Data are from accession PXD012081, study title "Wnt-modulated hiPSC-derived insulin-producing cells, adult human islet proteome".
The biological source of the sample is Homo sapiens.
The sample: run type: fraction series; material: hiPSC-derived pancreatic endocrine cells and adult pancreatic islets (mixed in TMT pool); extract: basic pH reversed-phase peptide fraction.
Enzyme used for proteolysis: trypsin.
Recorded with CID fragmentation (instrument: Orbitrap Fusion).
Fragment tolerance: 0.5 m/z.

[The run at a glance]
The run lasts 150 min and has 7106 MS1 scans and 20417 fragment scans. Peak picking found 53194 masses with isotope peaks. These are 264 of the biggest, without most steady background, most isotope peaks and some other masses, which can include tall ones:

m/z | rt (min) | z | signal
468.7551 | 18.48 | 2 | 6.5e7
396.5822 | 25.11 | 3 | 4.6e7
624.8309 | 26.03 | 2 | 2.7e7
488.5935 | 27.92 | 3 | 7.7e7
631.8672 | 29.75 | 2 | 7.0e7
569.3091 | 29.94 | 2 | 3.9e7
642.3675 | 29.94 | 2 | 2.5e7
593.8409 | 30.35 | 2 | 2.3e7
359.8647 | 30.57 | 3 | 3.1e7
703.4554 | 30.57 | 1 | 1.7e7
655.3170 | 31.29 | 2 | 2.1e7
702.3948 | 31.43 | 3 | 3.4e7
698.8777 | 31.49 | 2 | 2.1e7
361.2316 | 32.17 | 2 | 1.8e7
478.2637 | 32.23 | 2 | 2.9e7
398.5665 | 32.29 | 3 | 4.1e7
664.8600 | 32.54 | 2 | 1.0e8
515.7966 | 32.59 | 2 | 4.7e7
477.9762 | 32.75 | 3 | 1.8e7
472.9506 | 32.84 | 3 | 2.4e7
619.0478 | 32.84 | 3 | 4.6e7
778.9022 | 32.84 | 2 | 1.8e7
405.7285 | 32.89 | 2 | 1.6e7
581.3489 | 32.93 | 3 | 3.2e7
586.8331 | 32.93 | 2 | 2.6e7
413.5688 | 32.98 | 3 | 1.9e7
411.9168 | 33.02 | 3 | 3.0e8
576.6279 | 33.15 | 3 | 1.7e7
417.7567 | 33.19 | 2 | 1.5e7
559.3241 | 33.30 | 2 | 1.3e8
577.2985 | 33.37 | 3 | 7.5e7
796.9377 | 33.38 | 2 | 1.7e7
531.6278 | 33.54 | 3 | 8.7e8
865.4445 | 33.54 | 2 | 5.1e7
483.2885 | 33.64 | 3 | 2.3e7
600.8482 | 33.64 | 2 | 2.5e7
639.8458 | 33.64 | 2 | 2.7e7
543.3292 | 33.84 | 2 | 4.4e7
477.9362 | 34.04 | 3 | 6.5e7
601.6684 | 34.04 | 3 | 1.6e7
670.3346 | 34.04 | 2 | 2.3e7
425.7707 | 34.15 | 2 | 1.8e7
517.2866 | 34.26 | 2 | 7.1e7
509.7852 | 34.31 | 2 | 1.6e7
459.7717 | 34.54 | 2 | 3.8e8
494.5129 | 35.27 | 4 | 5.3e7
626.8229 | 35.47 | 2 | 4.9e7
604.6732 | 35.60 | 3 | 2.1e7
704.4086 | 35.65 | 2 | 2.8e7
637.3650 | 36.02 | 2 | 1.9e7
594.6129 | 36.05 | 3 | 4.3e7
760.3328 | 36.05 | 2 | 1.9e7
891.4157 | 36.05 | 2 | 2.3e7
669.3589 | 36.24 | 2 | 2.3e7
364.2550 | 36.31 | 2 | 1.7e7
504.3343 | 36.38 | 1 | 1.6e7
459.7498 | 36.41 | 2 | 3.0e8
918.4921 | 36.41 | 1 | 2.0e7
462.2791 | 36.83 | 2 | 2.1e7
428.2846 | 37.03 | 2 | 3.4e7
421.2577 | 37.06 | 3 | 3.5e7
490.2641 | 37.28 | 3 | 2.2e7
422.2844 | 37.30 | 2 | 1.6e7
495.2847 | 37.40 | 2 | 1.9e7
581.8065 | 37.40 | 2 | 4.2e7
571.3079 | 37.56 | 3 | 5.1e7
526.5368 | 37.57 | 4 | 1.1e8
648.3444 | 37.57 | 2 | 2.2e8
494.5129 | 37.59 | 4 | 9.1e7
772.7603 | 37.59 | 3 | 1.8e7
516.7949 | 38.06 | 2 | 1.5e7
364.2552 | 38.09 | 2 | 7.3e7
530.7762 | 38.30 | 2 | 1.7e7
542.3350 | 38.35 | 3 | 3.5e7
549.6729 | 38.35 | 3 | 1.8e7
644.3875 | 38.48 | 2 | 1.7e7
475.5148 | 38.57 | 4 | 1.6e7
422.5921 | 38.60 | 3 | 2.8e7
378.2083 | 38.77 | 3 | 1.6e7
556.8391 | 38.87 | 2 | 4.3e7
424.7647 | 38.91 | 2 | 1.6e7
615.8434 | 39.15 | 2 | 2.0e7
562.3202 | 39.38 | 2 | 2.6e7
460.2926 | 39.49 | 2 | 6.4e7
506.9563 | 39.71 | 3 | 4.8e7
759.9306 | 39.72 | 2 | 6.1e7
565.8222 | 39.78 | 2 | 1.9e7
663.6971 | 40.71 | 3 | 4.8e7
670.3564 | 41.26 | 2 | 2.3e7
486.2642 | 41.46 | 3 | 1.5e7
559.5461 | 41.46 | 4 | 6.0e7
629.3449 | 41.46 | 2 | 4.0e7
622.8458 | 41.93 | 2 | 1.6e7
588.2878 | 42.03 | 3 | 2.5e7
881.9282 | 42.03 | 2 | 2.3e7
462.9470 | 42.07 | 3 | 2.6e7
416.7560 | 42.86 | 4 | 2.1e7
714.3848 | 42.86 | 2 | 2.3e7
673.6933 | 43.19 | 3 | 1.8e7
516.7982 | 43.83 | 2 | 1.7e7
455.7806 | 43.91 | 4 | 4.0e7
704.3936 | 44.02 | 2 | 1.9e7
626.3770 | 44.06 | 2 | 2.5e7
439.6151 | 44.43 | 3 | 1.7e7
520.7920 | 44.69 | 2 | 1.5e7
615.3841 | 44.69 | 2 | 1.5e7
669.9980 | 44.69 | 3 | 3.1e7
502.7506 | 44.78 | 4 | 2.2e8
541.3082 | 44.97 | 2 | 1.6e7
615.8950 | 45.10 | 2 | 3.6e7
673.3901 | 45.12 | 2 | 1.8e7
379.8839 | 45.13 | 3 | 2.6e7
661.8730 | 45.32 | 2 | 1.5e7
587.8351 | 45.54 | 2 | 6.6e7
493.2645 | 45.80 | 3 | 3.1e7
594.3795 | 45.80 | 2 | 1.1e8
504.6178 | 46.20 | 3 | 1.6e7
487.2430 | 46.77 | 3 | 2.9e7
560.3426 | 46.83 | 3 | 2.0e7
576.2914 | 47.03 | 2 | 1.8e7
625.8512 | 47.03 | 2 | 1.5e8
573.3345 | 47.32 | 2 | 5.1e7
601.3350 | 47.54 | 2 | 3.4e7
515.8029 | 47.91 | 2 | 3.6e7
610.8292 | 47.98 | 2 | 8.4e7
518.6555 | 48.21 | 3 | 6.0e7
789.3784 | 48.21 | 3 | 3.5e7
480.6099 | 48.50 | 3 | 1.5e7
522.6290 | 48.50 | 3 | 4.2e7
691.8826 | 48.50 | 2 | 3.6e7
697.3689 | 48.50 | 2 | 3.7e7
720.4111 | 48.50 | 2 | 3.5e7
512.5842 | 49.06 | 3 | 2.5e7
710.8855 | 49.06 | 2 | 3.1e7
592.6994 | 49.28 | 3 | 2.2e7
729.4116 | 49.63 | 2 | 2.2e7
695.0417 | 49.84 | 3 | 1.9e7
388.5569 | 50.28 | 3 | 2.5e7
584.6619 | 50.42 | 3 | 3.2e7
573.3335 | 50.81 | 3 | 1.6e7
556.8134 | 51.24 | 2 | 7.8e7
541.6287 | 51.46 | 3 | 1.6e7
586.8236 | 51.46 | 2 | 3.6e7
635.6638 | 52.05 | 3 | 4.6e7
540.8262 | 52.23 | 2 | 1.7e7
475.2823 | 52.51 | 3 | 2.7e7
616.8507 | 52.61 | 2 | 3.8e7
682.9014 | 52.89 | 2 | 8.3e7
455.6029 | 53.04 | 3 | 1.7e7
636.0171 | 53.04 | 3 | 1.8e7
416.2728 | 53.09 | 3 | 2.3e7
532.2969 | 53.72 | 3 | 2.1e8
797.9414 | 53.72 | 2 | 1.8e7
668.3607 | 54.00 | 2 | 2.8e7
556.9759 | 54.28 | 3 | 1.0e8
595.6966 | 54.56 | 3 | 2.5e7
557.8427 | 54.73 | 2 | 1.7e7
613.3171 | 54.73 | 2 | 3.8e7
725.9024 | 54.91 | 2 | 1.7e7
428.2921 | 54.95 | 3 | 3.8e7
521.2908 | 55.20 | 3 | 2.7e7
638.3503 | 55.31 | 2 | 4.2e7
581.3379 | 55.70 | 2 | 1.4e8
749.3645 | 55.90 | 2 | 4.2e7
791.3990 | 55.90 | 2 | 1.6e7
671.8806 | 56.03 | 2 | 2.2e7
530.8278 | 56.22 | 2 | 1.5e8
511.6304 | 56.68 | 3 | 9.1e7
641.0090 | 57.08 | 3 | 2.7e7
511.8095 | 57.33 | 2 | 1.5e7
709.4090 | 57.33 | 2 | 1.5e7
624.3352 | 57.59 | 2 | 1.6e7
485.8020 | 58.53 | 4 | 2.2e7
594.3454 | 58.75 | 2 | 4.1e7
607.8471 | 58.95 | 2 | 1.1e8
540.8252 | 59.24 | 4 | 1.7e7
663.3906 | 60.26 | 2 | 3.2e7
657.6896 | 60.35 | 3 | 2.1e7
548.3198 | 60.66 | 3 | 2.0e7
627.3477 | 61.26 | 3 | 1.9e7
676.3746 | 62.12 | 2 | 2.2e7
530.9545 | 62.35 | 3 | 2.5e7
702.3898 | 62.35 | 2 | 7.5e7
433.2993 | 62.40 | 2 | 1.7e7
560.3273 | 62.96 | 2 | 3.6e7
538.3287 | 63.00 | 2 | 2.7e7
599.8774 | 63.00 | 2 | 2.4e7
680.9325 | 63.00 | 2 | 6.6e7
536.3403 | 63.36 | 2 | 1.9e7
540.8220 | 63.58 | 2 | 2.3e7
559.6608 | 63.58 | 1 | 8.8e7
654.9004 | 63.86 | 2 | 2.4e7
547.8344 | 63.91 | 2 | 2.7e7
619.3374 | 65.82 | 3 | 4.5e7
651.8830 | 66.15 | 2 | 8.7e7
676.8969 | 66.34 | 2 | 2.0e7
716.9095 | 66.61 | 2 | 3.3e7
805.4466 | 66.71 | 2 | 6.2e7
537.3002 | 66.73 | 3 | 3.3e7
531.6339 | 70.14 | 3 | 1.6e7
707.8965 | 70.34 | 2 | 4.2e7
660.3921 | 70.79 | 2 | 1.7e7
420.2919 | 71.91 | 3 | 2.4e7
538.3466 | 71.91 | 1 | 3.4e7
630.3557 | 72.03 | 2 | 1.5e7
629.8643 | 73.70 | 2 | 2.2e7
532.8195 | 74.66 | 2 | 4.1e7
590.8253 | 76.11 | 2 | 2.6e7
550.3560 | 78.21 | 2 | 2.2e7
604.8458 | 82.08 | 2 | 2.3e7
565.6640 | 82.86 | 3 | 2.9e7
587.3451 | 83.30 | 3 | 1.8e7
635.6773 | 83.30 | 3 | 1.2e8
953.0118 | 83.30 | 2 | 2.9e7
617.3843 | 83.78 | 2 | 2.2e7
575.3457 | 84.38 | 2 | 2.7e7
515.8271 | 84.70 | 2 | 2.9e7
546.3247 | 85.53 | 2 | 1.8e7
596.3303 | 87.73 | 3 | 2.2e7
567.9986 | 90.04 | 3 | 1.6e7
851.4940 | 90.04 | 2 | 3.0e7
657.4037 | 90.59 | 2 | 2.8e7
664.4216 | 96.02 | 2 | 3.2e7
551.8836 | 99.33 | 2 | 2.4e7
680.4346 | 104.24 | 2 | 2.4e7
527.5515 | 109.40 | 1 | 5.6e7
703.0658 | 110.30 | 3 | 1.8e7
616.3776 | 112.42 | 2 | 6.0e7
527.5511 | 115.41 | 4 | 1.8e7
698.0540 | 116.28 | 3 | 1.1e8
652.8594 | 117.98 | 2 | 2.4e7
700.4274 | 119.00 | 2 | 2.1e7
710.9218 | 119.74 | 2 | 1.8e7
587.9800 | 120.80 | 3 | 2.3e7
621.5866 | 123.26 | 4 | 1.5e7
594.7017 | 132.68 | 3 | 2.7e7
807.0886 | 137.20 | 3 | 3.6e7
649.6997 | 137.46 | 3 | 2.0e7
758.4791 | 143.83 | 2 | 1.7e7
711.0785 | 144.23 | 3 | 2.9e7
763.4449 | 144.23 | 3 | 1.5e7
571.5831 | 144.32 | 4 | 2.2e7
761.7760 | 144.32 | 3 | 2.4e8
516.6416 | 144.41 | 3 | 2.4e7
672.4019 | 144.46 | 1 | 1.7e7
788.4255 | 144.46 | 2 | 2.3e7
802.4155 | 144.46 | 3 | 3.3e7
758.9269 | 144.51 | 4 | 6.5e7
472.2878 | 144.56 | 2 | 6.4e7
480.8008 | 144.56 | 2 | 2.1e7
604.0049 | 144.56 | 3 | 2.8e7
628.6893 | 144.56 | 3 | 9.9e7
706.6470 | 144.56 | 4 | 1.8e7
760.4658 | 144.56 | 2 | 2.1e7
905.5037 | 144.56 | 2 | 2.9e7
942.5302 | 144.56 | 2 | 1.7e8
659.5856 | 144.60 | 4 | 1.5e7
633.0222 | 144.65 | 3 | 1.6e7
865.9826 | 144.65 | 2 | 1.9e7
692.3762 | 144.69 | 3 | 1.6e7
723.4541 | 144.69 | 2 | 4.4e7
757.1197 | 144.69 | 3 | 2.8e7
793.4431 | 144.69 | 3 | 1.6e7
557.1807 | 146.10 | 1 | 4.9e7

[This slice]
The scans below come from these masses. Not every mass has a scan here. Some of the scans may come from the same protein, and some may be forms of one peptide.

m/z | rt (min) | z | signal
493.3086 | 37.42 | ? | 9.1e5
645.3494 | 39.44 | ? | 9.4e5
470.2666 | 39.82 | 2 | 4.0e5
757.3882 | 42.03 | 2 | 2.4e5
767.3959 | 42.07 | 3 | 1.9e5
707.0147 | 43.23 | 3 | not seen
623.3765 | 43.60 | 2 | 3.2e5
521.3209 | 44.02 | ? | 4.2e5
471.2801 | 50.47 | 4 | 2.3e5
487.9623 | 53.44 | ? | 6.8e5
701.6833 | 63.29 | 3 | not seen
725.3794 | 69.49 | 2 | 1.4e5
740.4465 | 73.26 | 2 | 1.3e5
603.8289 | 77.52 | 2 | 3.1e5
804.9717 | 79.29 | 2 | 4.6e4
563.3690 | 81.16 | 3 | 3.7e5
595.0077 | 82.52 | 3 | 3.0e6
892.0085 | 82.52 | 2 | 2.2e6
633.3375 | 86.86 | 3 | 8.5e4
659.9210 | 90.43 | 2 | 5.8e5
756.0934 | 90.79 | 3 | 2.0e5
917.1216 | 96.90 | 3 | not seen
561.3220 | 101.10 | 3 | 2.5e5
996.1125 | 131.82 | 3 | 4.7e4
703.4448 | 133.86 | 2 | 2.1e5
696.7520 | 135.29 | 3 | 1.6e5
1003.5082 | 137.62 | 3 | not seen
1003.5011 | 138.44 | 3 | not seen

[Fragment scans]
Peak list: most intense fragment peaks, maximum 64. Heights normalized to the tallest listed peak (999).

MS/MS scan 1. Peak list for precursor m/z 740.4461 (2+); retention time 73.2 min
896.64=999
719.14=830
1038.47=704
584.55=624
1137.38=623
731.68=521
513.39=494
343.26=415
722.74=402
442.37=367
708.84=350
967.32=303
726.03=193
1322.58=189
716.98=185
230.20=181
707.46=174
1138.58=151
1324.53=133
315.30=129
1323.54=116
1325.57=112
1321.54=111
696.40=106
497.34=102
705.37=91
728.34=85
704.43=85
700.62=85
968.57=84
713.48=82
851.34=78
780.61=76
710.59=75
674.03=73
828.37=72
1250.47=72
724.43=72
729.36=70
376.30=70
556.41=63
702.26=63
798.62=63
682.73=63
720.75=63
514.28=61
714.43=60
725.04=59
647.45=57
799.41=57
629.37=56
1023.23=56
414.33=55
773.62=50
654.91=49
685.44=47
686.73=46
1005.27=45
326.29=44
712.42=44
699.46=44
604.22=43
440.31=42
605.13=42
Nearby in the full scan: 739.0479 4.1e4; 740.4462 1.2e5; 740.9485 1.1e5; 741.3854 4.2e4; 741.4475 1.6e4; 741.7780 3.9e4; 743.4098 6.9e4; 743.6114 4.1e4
Leading candidate: [TMT6plex]-LVAAPVATANPAR [99%]
Annotation:
ion	m/z
y9	896.64
y11	1038.47
b4	584.55
y12	1137.38
p-H2O²⁺	731.68
b3	513.39
y3 or b1	343.26
b2	442.37
y10	967.32
a1 or y6²⁺	315.30
y7	700.62
b6	780.61
a4	556.41
b3 13C	514.28
y6	629.37
a2	414.33
y3-NH3	326.29

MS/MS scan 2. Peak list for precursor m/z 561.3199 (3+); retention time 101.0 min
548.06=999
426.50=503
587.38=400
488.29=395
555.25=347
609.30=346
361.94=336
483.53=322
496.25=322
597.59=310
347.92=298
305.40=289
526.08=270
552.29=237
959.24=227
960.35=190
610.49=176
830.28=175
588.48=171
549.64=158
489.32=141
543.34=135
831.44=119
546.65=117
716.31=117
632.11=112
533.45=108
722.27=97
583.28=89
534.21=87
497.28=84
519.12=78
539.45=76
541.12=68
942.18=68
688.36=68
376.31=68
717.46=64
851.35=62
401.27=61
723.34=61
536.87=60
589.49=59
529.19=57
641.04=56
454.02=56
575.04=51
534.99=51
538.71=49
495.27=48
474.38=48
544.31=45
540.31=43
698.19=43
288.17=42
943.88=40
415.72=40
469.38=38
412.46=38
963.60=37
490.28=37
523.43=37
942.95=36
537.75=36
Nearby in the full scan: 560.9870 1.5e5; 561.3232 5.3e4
Leading candidate: [TMT6plex]-EHLIENEVSILR isolated at M+1 [90%]
Annotation:
ion	m/z
b7²⁺	548.06
b5²⁺	426.50
y5	587.38
y4	488.29
p-H2O³⁺	555.25
b3	609.30
b4²⁺	361.94
b6²⁺	483.53
b2	496.25
b8²⁺	597.59
b3²⁺	305.40
b3 13C	610.49
y7	830.28
y5 13C	588.48
y4 13C	489.32
y7 13C	831.44
y6	716.31
b4	722.27
b2 13C	497.28
y6 13C	717.46
b5	851.35
y3	401.27
y9²⁺	536.87
y2	288.17
y7²⁺	415.72

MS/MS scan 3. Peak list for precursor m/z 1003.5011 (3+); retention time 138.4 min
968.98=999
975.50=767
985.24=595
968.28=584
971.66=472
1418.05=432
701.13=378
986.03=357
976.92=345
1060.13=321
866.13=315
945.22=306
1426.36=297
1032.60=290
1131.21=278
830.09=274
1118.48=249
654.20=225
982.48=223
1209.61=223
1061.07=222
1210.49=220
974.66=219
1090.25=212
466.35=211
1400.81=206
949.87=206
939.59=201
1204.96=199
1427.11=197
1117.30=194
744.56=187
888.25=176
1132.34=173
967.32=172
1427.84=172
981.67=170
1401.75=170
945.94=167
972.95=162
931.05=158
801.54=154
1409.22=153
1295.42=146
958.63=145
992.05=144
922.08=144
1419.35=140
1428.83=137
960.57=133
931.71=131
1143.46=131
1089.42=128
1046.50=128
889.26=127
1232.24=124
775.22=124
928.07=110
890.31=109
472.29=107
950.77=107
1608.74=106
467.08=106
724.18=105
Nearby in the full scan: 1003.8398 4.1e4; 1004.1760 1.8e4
Leading candidate: [TMT6plex]-LEENDDDAYLNSPWADNTALK[TMT6plex]R [99%]
Annotation:
ion	m/z
y15²⁺	975.50
b21²⁺	1418.05
y10²⁺	701.13
b7	1060.13
b6	945.22
y16²⁺	1032.60
b8	1131.21
b5	830.09
b7 13C	1061.07
y17²⁺	1090.25
y6²⁺	466.35
y14²⁺	939.59
y8	1117.30
y11²⁺	744.56
b8 13C	1132.34
b15²⁺	981.67
b15-H2O²⁺	972.95
y12²⁺	801.54
y7	1046.50
b6-NH3	928.07

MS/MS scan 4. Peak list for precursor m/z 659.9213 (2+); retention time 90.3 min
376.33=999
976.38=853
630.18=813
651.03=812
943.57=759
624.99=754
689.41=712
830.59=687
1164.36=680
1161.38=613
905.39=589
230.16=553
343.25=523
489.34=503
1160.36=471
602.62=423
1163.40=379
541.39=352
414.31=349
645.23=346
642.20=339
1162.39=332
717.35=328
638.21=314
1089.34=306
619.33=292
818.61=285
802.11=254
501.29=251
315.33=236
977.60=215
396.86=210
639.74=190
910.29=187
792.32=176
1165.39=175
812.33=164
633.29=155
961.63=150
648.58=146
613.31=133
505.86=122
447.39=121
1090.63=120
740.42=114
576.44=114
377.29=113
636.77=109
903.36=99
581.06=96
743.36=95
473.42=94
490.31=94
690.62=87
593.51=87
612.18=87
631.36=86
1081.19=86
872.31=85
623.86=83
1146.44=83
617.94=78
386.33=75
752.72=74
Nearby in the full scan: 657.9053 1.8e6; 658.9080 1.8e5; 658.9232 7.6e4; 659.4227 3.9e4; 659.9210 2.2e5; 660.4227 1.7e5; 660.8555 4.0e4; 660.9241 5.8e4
Leading candidate: [TMT6plex]-SVTLLEAK[TMT6plex] [99%]
Annotation:
ion	m/z
y1	376.33
p-H2O²⁺	651.03
b7	943.57
y4	689.41
a3	489.34
y2	447.39
y3	576.44
y1 13C	377.29
y6	903.36
b5	743.36

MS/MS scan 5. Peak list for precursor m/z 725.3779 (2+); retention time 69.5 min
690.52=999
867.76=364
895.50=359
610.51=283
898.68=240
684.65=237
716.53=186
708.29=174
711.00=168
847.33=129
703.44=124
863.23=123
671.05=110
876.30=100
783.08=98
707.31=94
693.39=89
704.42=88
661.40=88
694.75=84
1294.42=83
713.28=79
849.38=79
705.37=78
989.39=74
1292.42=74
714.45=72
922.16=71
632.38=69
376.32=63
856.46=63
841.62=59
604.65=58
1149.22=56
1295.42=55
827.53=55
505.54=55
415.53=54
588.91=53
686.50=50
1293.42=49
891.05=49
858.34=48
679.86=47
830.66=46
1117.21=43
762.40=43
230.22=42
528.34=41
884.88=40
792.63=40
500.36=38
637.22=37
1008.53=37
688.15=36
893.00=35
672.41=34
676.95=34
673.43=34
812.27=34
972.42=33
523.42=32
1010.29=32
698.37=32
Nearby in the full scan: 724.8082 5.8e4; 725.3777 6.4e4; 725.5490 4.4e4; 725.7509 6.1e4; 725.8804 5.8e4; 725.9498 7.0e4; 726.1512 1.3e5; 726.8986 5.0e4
Leading candidate: [TMT6plex]-ANIC[Carbamidomethyl]GMIQGTR [90%]
Annotation:
ion	m/z
p-H2O²⁺	716.53
b4-NH3	671.05
b6	876.30
b7	989.39
b6-H2O	858.34
y7	762.40
b3	528.34
a3	500.36
b7-NH3	972.42

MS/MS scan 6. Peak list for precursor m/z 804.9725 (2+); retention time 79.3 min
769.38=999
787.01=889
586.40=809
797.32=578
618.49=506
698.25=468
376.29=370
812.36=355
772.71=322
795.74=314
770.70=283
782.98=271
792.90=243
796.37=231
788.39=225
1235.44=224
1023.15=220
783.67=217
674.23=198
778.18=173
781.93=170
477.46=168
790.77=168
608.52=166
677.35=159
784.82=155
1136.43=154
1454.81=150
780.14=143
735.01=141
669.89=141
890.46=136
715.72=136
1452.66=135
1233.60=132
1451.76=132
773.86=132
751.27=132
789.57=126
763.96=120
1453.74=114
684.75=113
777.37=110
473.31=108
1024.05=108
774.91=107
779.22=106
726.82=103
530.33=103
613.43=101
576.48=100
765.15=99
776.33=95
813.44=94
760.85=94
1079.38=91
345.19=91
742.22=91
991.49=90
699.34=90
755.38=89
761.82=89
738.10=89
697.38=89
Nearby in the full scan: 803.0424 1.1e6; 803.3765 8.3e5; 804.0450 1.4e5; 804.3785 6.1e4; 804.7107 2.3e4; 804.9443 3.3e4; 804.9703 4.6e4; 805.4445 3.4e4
Leading candidate: [TMT6plex]-DQGPAVPEPLK[TMT6plex] [99%]
Annotation:
ion	m/z
y3	586.40
b6	797.32
b5	698.25
y1	376.29
y5	812.36
p-H2O²⁺	795.74
y9	1136.43
b10	1233.60
b2	473.31
b3	530.33
y5 13C	813.44
y8	1079.38
b1	345.19
b5 13C	699.34
y4-H2O	697.38

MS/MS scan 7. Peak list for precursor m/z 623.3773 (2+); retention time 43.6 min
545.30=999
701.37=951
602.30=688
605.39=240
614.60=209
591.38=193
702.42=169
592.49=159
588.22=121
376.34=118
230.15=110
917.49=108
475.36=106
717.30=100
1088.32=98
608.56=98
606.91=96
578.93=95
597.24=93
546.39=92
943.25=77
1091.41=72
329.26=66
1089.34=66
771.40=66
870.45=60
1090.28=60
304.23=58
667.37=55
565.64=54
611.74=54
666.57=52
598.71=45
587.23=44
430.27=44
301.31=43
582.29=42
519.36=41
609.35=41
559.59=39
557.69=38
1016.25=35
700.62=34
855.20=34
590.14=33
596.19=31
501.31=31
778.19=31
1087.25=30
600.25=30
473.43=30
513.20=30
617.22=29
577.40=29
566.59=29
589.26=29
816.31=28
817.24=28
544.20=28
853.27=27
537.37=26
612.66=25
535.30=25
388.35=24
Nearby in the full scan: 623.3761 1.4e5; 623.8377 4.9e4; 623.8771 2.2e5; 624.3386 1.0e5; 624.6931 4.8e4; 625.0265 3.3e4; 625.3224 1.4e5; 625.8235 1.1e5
Leading candidate: [TMT6plex]-VTDPEVK[TMT6plex] [95%]
Annotation:
ion	m/z
b3	545.30
y4	701.37
p-H2O²⁺	614.60
y4 13C	702.42
y1	376.34
y6	917.49
y2	475.36
b3 13C	546.39
b1	329.26
b5	771.40
b6	870.45
b2	430.27
a1	301.31

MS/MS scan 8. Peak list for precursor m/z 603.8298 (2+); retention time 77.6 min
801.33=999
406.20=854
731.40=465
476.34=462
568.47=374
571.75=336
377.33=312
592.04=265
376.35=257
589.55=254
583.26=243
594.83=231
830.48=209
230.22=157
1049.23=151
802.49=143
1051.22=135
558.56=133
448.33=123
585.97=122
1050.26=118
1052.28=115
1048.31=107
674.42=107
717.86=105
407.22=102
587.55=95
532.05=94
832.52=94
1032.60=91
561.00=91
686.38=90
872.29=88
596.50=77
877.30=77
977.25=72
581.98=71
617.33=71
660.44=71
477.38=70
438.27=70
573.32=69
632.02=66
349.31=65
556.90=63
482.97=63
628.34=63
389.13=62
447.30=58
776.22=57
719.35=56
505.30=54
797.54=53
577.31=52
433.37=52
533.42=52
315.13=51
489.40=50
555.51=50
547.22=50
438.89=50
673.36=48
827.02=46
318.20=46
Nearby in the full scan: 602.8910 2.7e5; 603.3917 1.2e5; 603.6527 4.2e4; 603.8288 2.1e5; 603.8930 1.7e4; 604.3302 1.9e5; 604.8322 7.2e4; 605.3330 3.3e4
Leading candidate: [TMT6plex]-FVPLDAC[Carbamidomethyl]R [99%]
Annotation:
ion	m/z
b5	801.33
y3	406.20
y6	731.40
b2	476.34
b1	377.33
p-H2O²⁺	594.83
y7	830.48
b5 13C	802.49
a2	448.33
y3 13C	407.22
b7	1032.60
b4	686.38
y5-NH3	617.33
b2 13C	477.38
b3	573.32
a1	349.31
y3-NH3	389.13
b3-H2O	555.51
y2-NH3	318.20

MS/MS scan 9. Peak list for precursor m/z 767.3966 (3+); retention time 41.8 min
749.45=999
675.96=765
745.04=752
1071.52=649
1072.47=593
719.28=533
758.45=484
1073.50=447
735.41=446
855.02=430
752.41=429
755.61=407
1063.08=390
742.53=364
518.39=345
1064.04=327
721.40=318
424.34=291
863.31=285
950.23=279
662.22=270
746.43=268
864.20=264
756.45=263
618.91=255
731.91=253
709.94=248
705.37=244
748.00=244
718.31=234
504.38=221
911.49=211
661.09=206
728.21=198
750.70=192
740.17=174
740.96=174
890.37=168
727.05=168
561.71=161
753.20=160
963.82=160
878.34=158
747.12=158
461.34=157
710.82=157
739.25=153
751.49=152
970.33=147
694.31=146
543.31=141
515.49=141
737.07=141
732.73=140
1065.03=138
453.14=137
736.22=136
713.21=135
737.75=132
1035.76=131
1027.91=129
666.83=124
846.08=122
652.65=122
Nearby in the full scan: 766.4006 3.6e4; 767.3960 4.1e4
Leading candidate: [TMT6plex]-MK[TMT6plex]EGMSNNSTTSISQAR [99%]
Annotation:
ion	m/z
b8²⁺	675.96
b9²⁺	719.28
b5²⁺	518.39
b3²⁺	424.34
y8	863.31
y9	950.23
b7²⁺	618.91
b2	718.31
y6	661.09
y14²⁺	727.05
b6²⁺	561.71
b14²⁺	963.82
y16²⁺	970.33
b15²⁺	1027.91

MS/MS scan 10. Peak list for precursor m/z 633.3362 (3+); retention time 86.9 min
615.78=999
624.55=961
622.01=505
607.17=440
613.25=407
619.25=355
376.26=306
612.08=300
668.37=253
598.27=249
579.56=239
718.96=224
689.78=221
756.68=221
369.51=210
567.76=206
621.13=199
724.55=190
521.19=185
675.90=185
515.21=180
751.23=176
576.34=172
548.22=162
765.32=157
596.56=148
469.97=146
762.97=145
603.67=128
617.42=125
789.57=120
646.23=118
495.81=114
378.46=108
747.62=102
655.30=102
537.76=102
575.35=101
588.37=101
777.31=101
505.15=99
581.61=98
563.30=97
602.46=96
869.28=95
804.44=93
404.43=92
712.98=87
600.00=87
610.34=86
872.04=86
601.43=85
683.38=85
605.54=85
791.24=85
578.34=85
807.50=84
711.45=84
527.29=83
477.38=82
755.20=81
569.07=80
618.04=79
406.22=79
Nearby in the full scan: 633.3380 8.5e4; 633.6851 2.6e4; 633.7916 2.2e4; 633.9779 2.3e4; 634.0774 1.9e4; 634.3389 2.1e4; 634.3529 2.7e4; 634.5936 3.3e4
Leading candidate: [TMT6plex]-ALIQTC[Carbamidomethyl]LNSPDSPPR [90%]
Annotation:
ion	m/z
b9²⁺	615.78
b9-H2O²⁺	607.17
y6	668.37
b5	756.68
y3 or y7-H2O²⁺	369.51
y7²⁺	378.46

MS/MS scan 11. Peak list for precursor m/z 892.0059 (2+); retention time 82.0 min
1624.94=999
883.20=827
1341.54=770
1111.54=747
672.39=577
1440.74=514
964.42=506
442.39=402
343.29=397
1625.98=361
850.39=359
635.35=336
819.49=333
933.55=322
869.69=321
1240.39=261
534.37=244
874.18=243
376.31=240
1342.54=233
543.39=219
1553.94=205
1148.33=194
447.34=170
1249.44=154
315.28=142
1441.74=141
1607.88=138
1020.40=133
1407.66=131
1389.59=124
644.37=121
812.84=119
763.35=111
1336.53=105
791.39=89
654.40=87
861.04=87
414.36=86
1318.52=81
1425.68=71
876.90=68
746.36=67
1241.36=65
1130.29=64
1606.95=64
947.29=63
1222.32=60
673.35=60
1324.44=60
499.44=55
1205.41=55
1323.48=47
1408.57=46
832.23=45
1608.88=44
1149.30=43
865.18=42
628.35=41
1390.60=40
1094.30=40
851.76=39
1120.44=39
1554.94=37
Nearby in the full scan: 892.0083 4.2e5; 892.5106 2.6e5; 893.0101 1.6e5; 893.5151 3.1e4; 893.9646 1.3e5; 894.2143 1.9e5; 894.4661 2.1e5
Leading candidate: [TMT6plex]-LVTEFNSQTSAK[TMT6plex] [99%]
Annotation:
ion	m/z
p-H2O²⁺	883.20
y10	1341.54
y8	1111.54
b4	672.39
y11	1440.74
y7	964.42
b2	442.39
b1	343.29
y6	850.39
y4	635.35
b5	819.49
b6	933.55
y3	534.37
y1	376.31
y10 13C	1342.54
b3	543.39
y2	447.34
a1	315.28
y11 13C	1441.74
b7	1020.40
b11	1407.66
a4	644.37
y5	763.35
a5	791.39
b4-H2O	654.40
a2	414.36
y5-NH3	746.36
b4 13C	673.35
b11 13C	1408.57

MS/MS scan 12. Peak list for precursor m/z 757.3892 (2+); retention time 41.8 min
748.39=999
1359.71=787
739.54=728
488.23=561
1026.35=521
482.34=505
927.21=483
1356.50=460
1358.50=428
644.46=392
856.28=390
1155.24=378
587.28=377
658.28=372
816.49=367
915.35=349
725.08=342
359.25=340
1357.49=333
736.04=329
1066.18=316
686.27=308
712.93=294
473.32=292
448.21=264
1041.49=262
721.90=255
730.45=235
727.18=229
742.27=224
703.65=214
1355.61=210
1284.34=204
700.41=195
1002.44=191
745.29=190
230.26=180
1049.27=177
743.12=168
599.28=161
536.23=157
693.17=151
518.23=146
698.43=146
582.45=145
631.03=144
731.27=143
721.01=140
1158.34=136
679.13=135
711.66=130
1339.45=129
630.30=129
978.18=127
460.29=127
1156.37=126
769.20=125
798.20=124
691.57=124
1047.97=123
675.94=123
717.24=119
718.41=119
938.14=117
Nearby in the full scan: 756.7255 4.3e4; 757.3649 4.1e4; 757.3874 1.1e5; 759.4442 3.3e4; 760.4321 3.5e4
Leading candidate: [TMT6plex]-EEVASAVSSSYR [99%]
Annotation:
ion	m/z
p-H2O²⁺	748.39
b2	488.23
y10	1026.35
y9	927.21
y8	856.28
y11	1155.24
b3	587.28
b4	658.28
b6	816.49
b7	915.35
b1	359.25
b5-H2O	727.18
b8	1002.44
b5	745.29
y5	599.28
y6	698.43
b10-H2O	1158.34
b11	1339.45
a4	630.30
a2	460.29
y11 13C	1156.37
y7	769.20
b6-H2O	798.20
a5	717.24

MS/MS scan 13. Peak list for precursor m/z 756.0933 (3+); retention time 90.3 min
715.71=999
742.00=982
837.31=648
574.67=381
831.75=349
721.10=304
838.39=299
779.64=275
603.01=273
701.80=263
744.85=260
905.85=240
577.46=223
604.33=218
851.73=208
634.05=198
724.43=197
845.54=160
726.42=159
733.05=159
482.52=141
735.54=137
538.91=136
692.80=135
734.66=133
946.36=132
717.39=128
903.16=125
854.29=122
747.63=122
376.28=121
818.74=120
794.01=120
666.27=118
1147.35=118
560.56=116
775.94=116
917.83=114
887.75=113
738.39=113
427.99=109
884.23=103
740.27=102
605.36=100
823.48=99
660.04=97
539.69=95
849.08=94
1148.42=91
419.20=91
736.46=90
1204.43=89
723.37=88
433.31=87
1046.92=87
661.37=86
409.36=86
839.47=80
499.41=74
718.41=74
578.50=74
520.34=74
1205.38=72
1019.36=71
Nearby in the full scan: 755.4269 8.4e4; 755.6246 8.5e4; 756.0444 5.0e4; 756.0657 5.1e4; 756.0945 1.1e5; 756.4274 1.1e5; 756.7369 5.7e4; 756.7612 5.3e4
Leading candidate: [TMT6plex]-K[TMT6plex]MNMLAGPQPYGGSK[TMT6plex] [99%]
Annotation:
ion	m/z
b9²⁺	715.71
y6	837.31
b6²⁺	574.67
y6 13C	838.39
b7²⁺	603.01
y4	577.46
b11²⁺	845.54
b4²⁺	482.52
b5²⁺	538.91
y1	376.28
y9²⁺	560.56
y5	740.27
y5-NH3	723.37
y4 13C	578.50
y3	520.34

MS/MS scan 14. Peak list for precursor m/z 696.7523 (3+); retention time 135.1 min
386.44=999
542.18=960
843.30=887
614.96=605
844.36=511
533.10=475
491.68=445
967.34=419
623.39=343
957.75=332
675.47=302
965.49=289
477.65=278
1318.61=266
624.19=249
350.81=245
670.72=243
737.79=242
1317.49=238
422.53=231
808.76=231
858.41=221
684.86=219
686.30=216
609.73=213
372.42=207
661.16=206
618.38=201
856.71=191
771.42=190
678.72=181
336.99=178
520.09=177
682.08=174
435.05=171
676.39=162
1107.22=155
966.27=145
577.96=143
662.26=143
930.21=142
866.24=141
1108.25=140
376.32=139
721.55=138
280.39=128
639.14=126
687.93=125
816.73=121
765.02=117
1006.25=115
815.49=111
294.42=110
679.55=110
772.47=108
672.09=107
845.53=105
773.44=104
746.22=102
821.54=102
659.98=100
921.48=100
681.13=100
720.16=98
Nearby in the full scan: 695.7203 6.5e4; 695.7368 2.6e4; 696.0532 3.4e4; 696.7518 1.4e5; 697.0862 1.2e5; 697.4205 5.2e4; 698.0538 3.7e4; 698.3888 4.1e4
Leading candidate: [TMT6plex]-K[TMT6plex]LAPITYPQGLAMAR [99%]
Annotation:
ion	m/z
b3²⁺	386.44
b6²⁺	542.18
y8	843.30
y8 13C	844.36
b5²⁺	491.68
b7²⁺	623.39
b14²⁺	957.75
b2²⁺	350.81
y8²⁺	422.53
y6	618.38
b12²⁺	856.71
b3	771.42
b4²⁺	435.05
b1²⁺	294.42
b3 13C	772.47
b8²⁺	672.09
y7	746.22

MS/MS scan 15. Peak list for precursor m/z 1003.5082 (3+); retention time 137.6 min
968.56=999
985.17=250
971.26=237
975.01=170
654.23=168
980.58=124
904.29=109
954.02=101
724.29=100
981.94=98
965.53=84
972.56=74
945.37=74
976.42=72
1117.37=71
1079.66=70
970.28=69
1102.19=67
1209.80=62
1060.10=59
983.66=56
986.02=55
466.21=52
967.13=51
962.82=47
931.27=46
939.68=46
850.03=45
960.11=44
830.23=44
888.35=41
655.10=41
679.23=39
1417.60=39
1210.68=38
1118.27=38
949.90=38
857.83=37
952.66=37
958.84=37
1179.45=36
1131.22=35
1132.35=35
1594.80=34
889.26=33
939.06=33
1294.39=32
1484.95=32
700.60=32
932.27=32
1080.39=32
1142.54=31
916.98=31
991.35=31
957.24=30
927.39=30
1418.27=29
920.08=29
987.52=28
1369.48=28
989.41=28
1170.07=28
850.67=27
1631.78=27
The same precursor as scan 3. Recurring here: scan 3's b5, b6, b8, b15²⁺, b21²⁺, y8 and y15²⁺.
Leading candidate: [TMT6plex]-LEENDDDAYLNSPWADNTALK[TMT6plex]R [90%]
Annotation:
ion	m/z
y15²⁺	975.01
b15²⁺	981.94
b6	945.37
y8	1117.37
y6	931.27
b5	830.23
b21²⁺	1417.60
y8 13C	1118.27
y13²⁺	857.83
b8	1131.22
b9	1294.39
y6 13C	932.27

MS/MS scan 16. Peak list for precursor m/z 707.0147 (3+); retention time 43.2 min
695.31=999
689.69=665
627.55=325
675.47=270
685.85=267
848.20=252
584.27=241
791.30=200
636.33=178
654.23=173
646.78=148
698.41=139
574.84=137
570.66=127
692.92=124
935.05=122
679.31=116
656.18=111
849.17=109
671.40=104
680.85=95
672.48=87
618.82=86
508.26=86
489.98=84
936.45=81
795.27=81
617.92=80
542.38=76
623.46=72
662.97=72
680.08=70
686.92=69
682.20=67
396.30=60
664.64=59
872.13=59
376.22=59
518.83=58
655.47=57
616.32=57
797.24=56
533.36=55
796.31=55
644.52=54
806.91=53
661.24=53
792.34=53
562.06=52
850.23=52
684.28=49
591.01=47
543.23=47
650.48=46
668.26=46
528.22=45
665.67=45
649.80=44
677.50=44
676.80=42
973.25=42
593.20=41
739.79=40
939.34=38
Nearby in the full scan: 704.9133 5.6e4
Leading candidate: [TMT6plex]-SGPGPGLGSGSTSGPADSVM[Oxidation]R [99%]
Annotation:
ion	m/z
b13-H2O²⁺	627.55
y8	848.20
y7	791.30
b13²⁺	636.33
y8 13C	849.17
y4	508.26
b7	795.27
b6	682.20
y10²⁺	518.83
y7 13C	792.34
b4	528.22
b9	939.34

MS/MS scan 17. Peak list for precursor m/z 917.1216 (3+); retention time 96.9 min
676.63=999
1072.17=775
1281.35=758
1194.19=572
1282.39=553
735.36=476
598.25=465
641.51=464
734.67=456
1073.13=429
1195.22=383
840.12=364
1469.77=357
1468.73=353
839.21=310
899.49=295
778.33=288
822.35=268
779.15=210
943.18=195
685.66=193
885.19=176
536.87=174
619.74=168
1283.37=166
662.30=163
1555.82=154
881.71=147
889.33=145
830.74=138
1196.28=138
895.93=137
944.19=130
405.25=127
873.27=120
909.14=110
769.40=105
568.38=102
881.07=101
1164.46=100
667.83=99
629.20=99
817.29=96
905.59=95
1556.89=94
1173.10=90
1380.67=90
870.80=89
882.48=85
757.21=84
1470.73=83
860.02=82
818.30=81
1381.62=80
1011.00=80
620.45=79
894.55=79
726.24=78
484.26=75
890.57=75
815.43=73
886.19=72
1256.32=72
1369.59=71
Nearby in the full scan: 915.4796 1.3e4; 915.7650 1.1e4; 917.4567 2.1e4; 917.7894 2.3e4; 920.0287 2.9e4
Leading candidate: [TMT6plex]-LTGQQGEEPSLVSPSTSC[Carbamidomethyl]GSLTER [99%]
Annotation:
ion	m/z
b8	1072.17
y12	1281.35
y11	1194.19
y12 13C	1282.39
b12²⁺	735.36
y12²⁺	641.51
b8 13C	1073.13
y11 13C	1195.22
b12 13C	1469.77
b12	1468.73
y16²⁺	839.21
b13²⁺	778.33
y7	822.35
b7	943.18
y6	662.30
b7 13C	944.19
y8	909.14
b13-H2O²⁺	769.40
b4	629.20
b21²⁺	1173.10
b15²⁺	870.80
b5	757.21
y17-H2O²⁺	894.55
b10	1256.32
b11	1369.59

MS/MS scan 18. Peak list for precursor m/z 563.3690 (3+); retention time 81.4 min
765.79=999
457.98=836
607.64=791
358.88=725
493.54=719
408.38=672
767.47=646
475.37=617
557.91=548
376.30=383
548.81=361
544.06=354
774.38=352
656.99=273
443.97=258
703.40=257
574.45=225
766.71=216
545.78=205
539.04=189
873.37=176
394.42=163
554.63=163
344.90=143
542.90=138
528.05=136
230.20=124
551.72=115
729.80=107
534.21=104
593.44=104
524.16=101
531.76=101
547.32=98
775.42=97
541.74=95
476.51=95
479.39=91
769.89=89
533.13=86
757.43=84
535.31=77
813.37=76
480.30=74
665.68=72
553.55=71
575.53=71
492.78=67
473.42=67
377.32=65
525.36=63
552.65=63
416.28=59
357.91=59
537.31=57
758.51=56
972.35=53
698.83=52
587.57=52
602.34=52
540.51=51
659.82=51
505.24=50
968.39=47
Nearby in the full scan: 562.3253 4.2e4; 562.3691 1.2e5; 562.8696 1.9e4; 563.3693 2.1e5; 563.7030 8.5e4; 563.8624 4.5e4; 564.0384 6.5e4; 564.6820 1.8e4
Leading candidate: [TMT6plex]-K[TMT6plex]EVVAEVVK[TMT6plex] [99%]
Annotation:
ion	m/z
b4²⁺	457.98
b7²⁺	607.64
b2²⁺	358.88
b5²⁺	493.54
b3²⁺	408.38
y2	475.37
b6²⁺	557.91
y1	376.30
b6-H2O²⁺	548.81
y5	774.38
b8²⁺	656.99
y4	703.40
y3	574.45
y8²⁺	551.72
y5 13C	775.42
y2 13C	476.51
y5-NH3	757.43
y3 13C	575.53
y1 13C	377.32

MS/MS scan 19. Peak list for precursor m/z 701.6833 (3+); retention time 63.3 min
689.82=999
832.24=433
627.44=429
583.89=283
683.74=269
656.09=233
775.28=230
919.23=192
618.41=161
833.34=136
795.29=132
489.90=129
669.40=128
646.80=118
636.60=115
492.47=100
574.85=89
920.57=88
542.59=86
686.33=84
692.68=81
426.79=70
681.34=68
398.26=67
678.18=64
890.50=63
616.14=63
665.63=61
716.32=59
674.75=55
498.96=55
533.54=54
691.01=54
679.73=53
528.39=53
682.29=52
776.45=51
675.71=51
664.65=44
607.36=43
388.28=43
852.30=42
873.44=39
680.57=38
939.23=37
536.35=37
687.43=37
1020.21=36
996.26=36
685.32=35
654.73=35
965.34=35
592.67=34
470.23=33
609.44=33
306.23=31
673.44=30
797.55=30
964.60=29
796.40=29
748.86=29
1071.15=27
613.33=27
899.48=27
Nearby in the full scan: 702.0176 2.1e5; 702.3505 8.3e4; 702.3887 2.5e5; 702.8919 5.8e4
Against scan 16, the neutral mass is about 15.99 Da lighter. Shared peaks include that scan's b7 and b13²⁺. Shifted by that mass: scan 16's y7 to 775.28, y8 to 832.24.
Leading candidate: [TMT6plex]-SGPGPGLGSGSTSGPADSVMR [99%]
Annotation:
ion	m/z
y8	832.24
b13-H2O²⁺	627.44
b12-H2O²⁺	583.89
y7	775.28
y9	919.23
y8 13C	833.34
b7	795.29
b10-H2O²⁺	489.90
b13²⁺	636.60
b11²⁺	542.59
y6	678.18
y7 13C	776.45
b8	852.30
y14²⁺	654.73
b12²⁺	592.67
b7 13C	796.40
b16²⁺	748.86

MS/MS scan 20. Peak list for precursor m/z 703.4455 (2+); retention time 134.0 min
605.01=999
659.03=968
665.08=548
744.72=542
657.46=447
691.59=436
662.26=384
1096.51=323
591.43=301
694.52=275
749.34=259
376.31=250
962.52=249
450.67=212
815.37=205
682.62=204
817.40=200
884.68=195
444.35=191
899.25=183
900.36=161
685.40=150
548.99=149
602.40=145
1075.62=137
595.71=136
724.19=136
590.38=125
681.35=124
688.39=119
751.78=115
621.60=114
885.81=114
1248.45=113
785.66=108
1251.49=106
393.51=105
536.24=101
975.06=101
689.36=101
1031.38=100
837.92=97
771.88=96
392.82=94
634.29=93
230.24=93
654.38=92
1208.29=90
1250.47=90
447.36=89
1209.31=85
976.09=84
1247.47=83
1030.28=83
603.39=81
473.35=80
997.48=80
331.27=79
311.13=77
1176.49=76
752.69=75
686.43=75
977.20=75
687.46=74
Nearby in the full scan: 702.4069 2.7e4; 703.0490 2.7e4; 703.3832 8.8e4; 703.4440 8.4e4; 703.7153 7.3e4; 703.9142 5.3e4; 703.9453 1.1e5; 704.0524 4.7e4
Leading candidate: [TMT6plex]-TLFASPLAK[TMT6plex] [99%]
Annotation:
ion	m/z
y5	744.72
y4	657.46
b4	662.26
b3	591.43
p-H2O²⁺	694.52
b5	749.34
y1	376.31
y7	962.52
y6	815.37
b2	444.35
y8	1075.62
y2	447.36
b1	331.27

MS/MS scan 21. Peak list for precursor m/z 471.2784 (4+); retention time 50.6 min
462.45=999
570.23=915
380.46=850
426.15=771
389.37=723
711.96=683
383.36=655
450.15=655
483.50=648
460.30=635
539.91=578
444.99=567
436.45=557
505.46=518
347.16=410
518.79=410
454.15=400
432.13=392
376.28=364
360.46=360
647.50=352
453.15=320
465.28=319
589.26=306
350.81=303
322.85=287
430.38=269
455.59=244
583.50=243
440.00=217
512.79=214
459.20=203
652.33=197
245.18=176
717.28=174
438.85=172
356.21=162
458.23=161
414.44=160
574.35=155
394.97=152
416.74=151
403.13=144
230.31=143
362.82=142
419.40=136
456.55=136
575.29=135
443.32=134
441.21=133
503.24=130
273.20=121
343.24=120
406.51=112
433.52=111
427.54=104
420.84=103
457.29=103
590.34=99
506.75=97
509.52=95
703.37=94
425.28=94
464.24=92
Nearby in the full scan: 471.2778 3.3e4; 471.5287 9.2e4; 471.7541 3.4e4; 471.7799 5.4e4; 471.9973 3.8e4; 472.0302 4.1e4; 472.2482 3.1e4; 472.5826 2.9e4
Leading candidate: [TMT6plex]-K[TMT6plex]HLQISQEIGDR [99%]
Annotation:
ion	m/z
b8²⁺	711.96
b4²⁺	483.50
y4	460.30
b5²⁺	539.91
y3	347.16
b7²⁺	647.50
y5	589.26
b6²⁺	583.50
y8²⁺	459.20
y6	717.28
b2²⁺	362.82
b3²⁺	419.40
y5 13C	590.34

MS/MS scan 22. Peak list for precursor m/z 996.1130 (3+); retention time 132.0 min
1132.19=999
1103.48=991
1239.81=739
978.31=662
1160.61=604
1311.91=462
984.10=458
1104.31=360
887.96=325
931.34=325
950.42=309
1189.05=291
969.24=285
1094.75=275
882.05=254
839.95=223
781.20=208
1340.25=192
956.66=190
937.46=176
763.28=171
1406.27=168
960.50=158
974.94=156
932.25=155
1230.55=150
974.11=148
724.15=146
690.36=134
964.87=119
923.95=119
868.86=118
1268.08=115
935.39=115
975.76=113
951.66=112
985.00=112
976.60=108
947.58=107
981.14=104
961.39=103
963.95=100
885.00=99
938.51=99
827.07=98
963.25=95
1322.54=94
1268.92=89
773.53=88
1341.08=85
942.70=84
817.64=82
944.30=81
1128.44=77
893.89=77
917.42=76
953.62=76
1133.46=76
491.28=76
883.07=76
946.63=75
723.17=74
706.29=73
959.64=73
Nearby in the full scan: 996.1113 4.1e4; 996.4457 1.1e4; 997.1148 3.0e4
Leading candidate: [TMT6plex]-EAESC[Carbamidomethyl]DC[Carbamidomethyl]LQGFQLTHSLGGGTGSGMGT [90%]
Annotation:
ion	m/z
b18²⁺	1132.19
b17²⁺	1103.48
b21²⁺	1239.81
b19²⁺	1160.61
b23²⁺	1311.91
b20²⁺	1189.05
b17-H2O²⁺	1094.75
y10	781.20
b24²⁺	1340.25
y10-H2O	763.28
b21-H2O²⁺	1230.55
y9	724.15
b22²⁺	1268.08
b14²⁺	935.39
b9	1322.54
y20²⁺	953.62
y6-H2O	491.28
y9-H2O	706.29

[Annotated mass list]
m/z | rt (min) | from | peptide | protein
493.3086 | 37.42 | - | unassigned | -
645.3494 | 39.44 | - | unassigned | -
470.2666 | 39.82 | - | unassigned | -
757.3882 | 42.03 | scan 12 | [TMT6plex]-EEVASAVSSSYR | MAP6
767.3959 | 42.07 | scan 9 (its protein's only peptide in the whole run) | [TMT6plex]-MK[TMT6plex]EGMSNNSTTSISQAR | GNG4 (rests on one peptide)
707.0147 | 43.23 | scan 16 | [TMT6plex]-SGPGPGLGSGSTSGPADSVM[Oxidation]R | MAP6
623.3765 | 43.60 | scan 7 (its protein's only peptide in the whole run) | [TMT6plex]-VTDPEVK[TMT6plex] | WNK3 (rests on one peptide)
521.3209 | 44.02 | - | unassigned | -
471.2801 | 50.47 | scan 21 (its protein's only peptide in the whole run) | [TMT6plex]-K[TMT6plex]HLQISQEIGDR | GPSM1 (rests on one peptide)
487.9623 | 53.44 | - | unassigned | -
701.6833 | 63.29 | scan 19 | [TMT6plex]-SGPGPGLGSGSTSGPADSVMR | MAP6
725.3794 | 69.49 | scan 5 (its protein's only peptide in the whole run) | [TMT6plex]-ANIC[Carbamidomethyl]GMIQGTR | MEP1A (rests on one peptide)
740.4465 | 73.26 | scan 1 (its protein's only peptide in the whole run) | [TMT6plex]-LVAAPVATANPAR | FKRP (rests on one peptide)
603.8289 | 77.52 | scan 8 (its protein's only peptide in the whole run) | [TMT6plex]-FVPLDAC[Carbamidomethyl]R | STON1 (rests on one peptide)
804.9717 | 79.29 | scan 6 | [TMT6plex]-DQGPAVPEPLK[TMT6plex] | MAP6
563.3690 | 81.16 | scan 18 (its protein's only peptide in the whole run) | [TMT6plex]-K[TMT6plex]EVVAEVVK[TMT6plex] | DKC1 (rests on one peptide)
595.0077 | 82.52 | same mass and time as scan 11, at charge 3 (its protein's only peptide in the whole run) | [TMT6plex]-LVTEFNSQTSAK[TMT6plex] | PDIA2 (rests on one peptide)
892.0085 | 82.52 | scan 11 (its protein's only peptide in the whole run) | [TMT6plex]-LVTEFNSQTSAK[TMT6plex] | PDIA2 (rests on one peptide)
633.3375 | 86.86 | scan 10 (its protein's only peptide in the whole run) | [TMT6plex]-ALIQTC[Carbamidomethyl]LNSPDSPPR | SRF (rests on one peptide)
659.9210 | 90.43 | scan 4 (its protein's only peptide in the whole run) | [TMT6plex]-SVTLLEAK[TMT6plex] | RYK (rests on one peptide)
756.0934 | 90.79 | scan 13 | [TMT6plex]-K[TMT6plex]MNMLAGPQPYGGSK[TMT6plex] | TNKS1BP1
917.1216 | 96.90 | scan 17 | [TMT6plex]-LTGQQGEEPSLVSPSTSC[Carbamidomethyl]GSLTER | AKAP9
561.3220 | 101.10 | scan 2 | [TMT6plex]-EHLIENEVSILR isolated at M+1 | DCLK2
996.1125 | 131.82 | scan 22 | [TMT6plex]-EAESC[Carbamidomethyl]DC[Carbamidomethyl]LQGFQLTHSLGGGTGSGMGT | TUBB4B (or a close relative)
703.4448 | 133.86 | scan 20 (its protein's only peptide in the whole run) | [TMT6plex]-TLFASPLAK[TMT6plex] | POM121 (rests on one peptide)
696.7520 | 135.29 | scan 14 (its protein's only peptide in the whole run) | [TMT6plex]-K[TMT6plex]LAPITYPQGLAMAR | RAC3 (rests on one peptide)
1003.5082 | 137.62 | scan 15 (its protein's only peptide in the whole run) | [TMT6plex]-LEENDDDAYLNSPWADNTALK[TMT6plex]R | CFAP298 (rests on one peptide)
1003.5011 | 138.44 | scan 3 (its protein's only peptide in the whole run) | [TMT6plex]-LEENDDDAYLNSPWADNTALK[TMT6plex]R | CFAP298 (rests on one peptide)

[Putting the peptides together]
- Scans 6, 12, 16 and 19: 3 peptides of Microtubule-associated protein 6 (MAP6, Q96JE9). These scans cover residues 102-122, 291-302 and 770-780 of its 813 residues.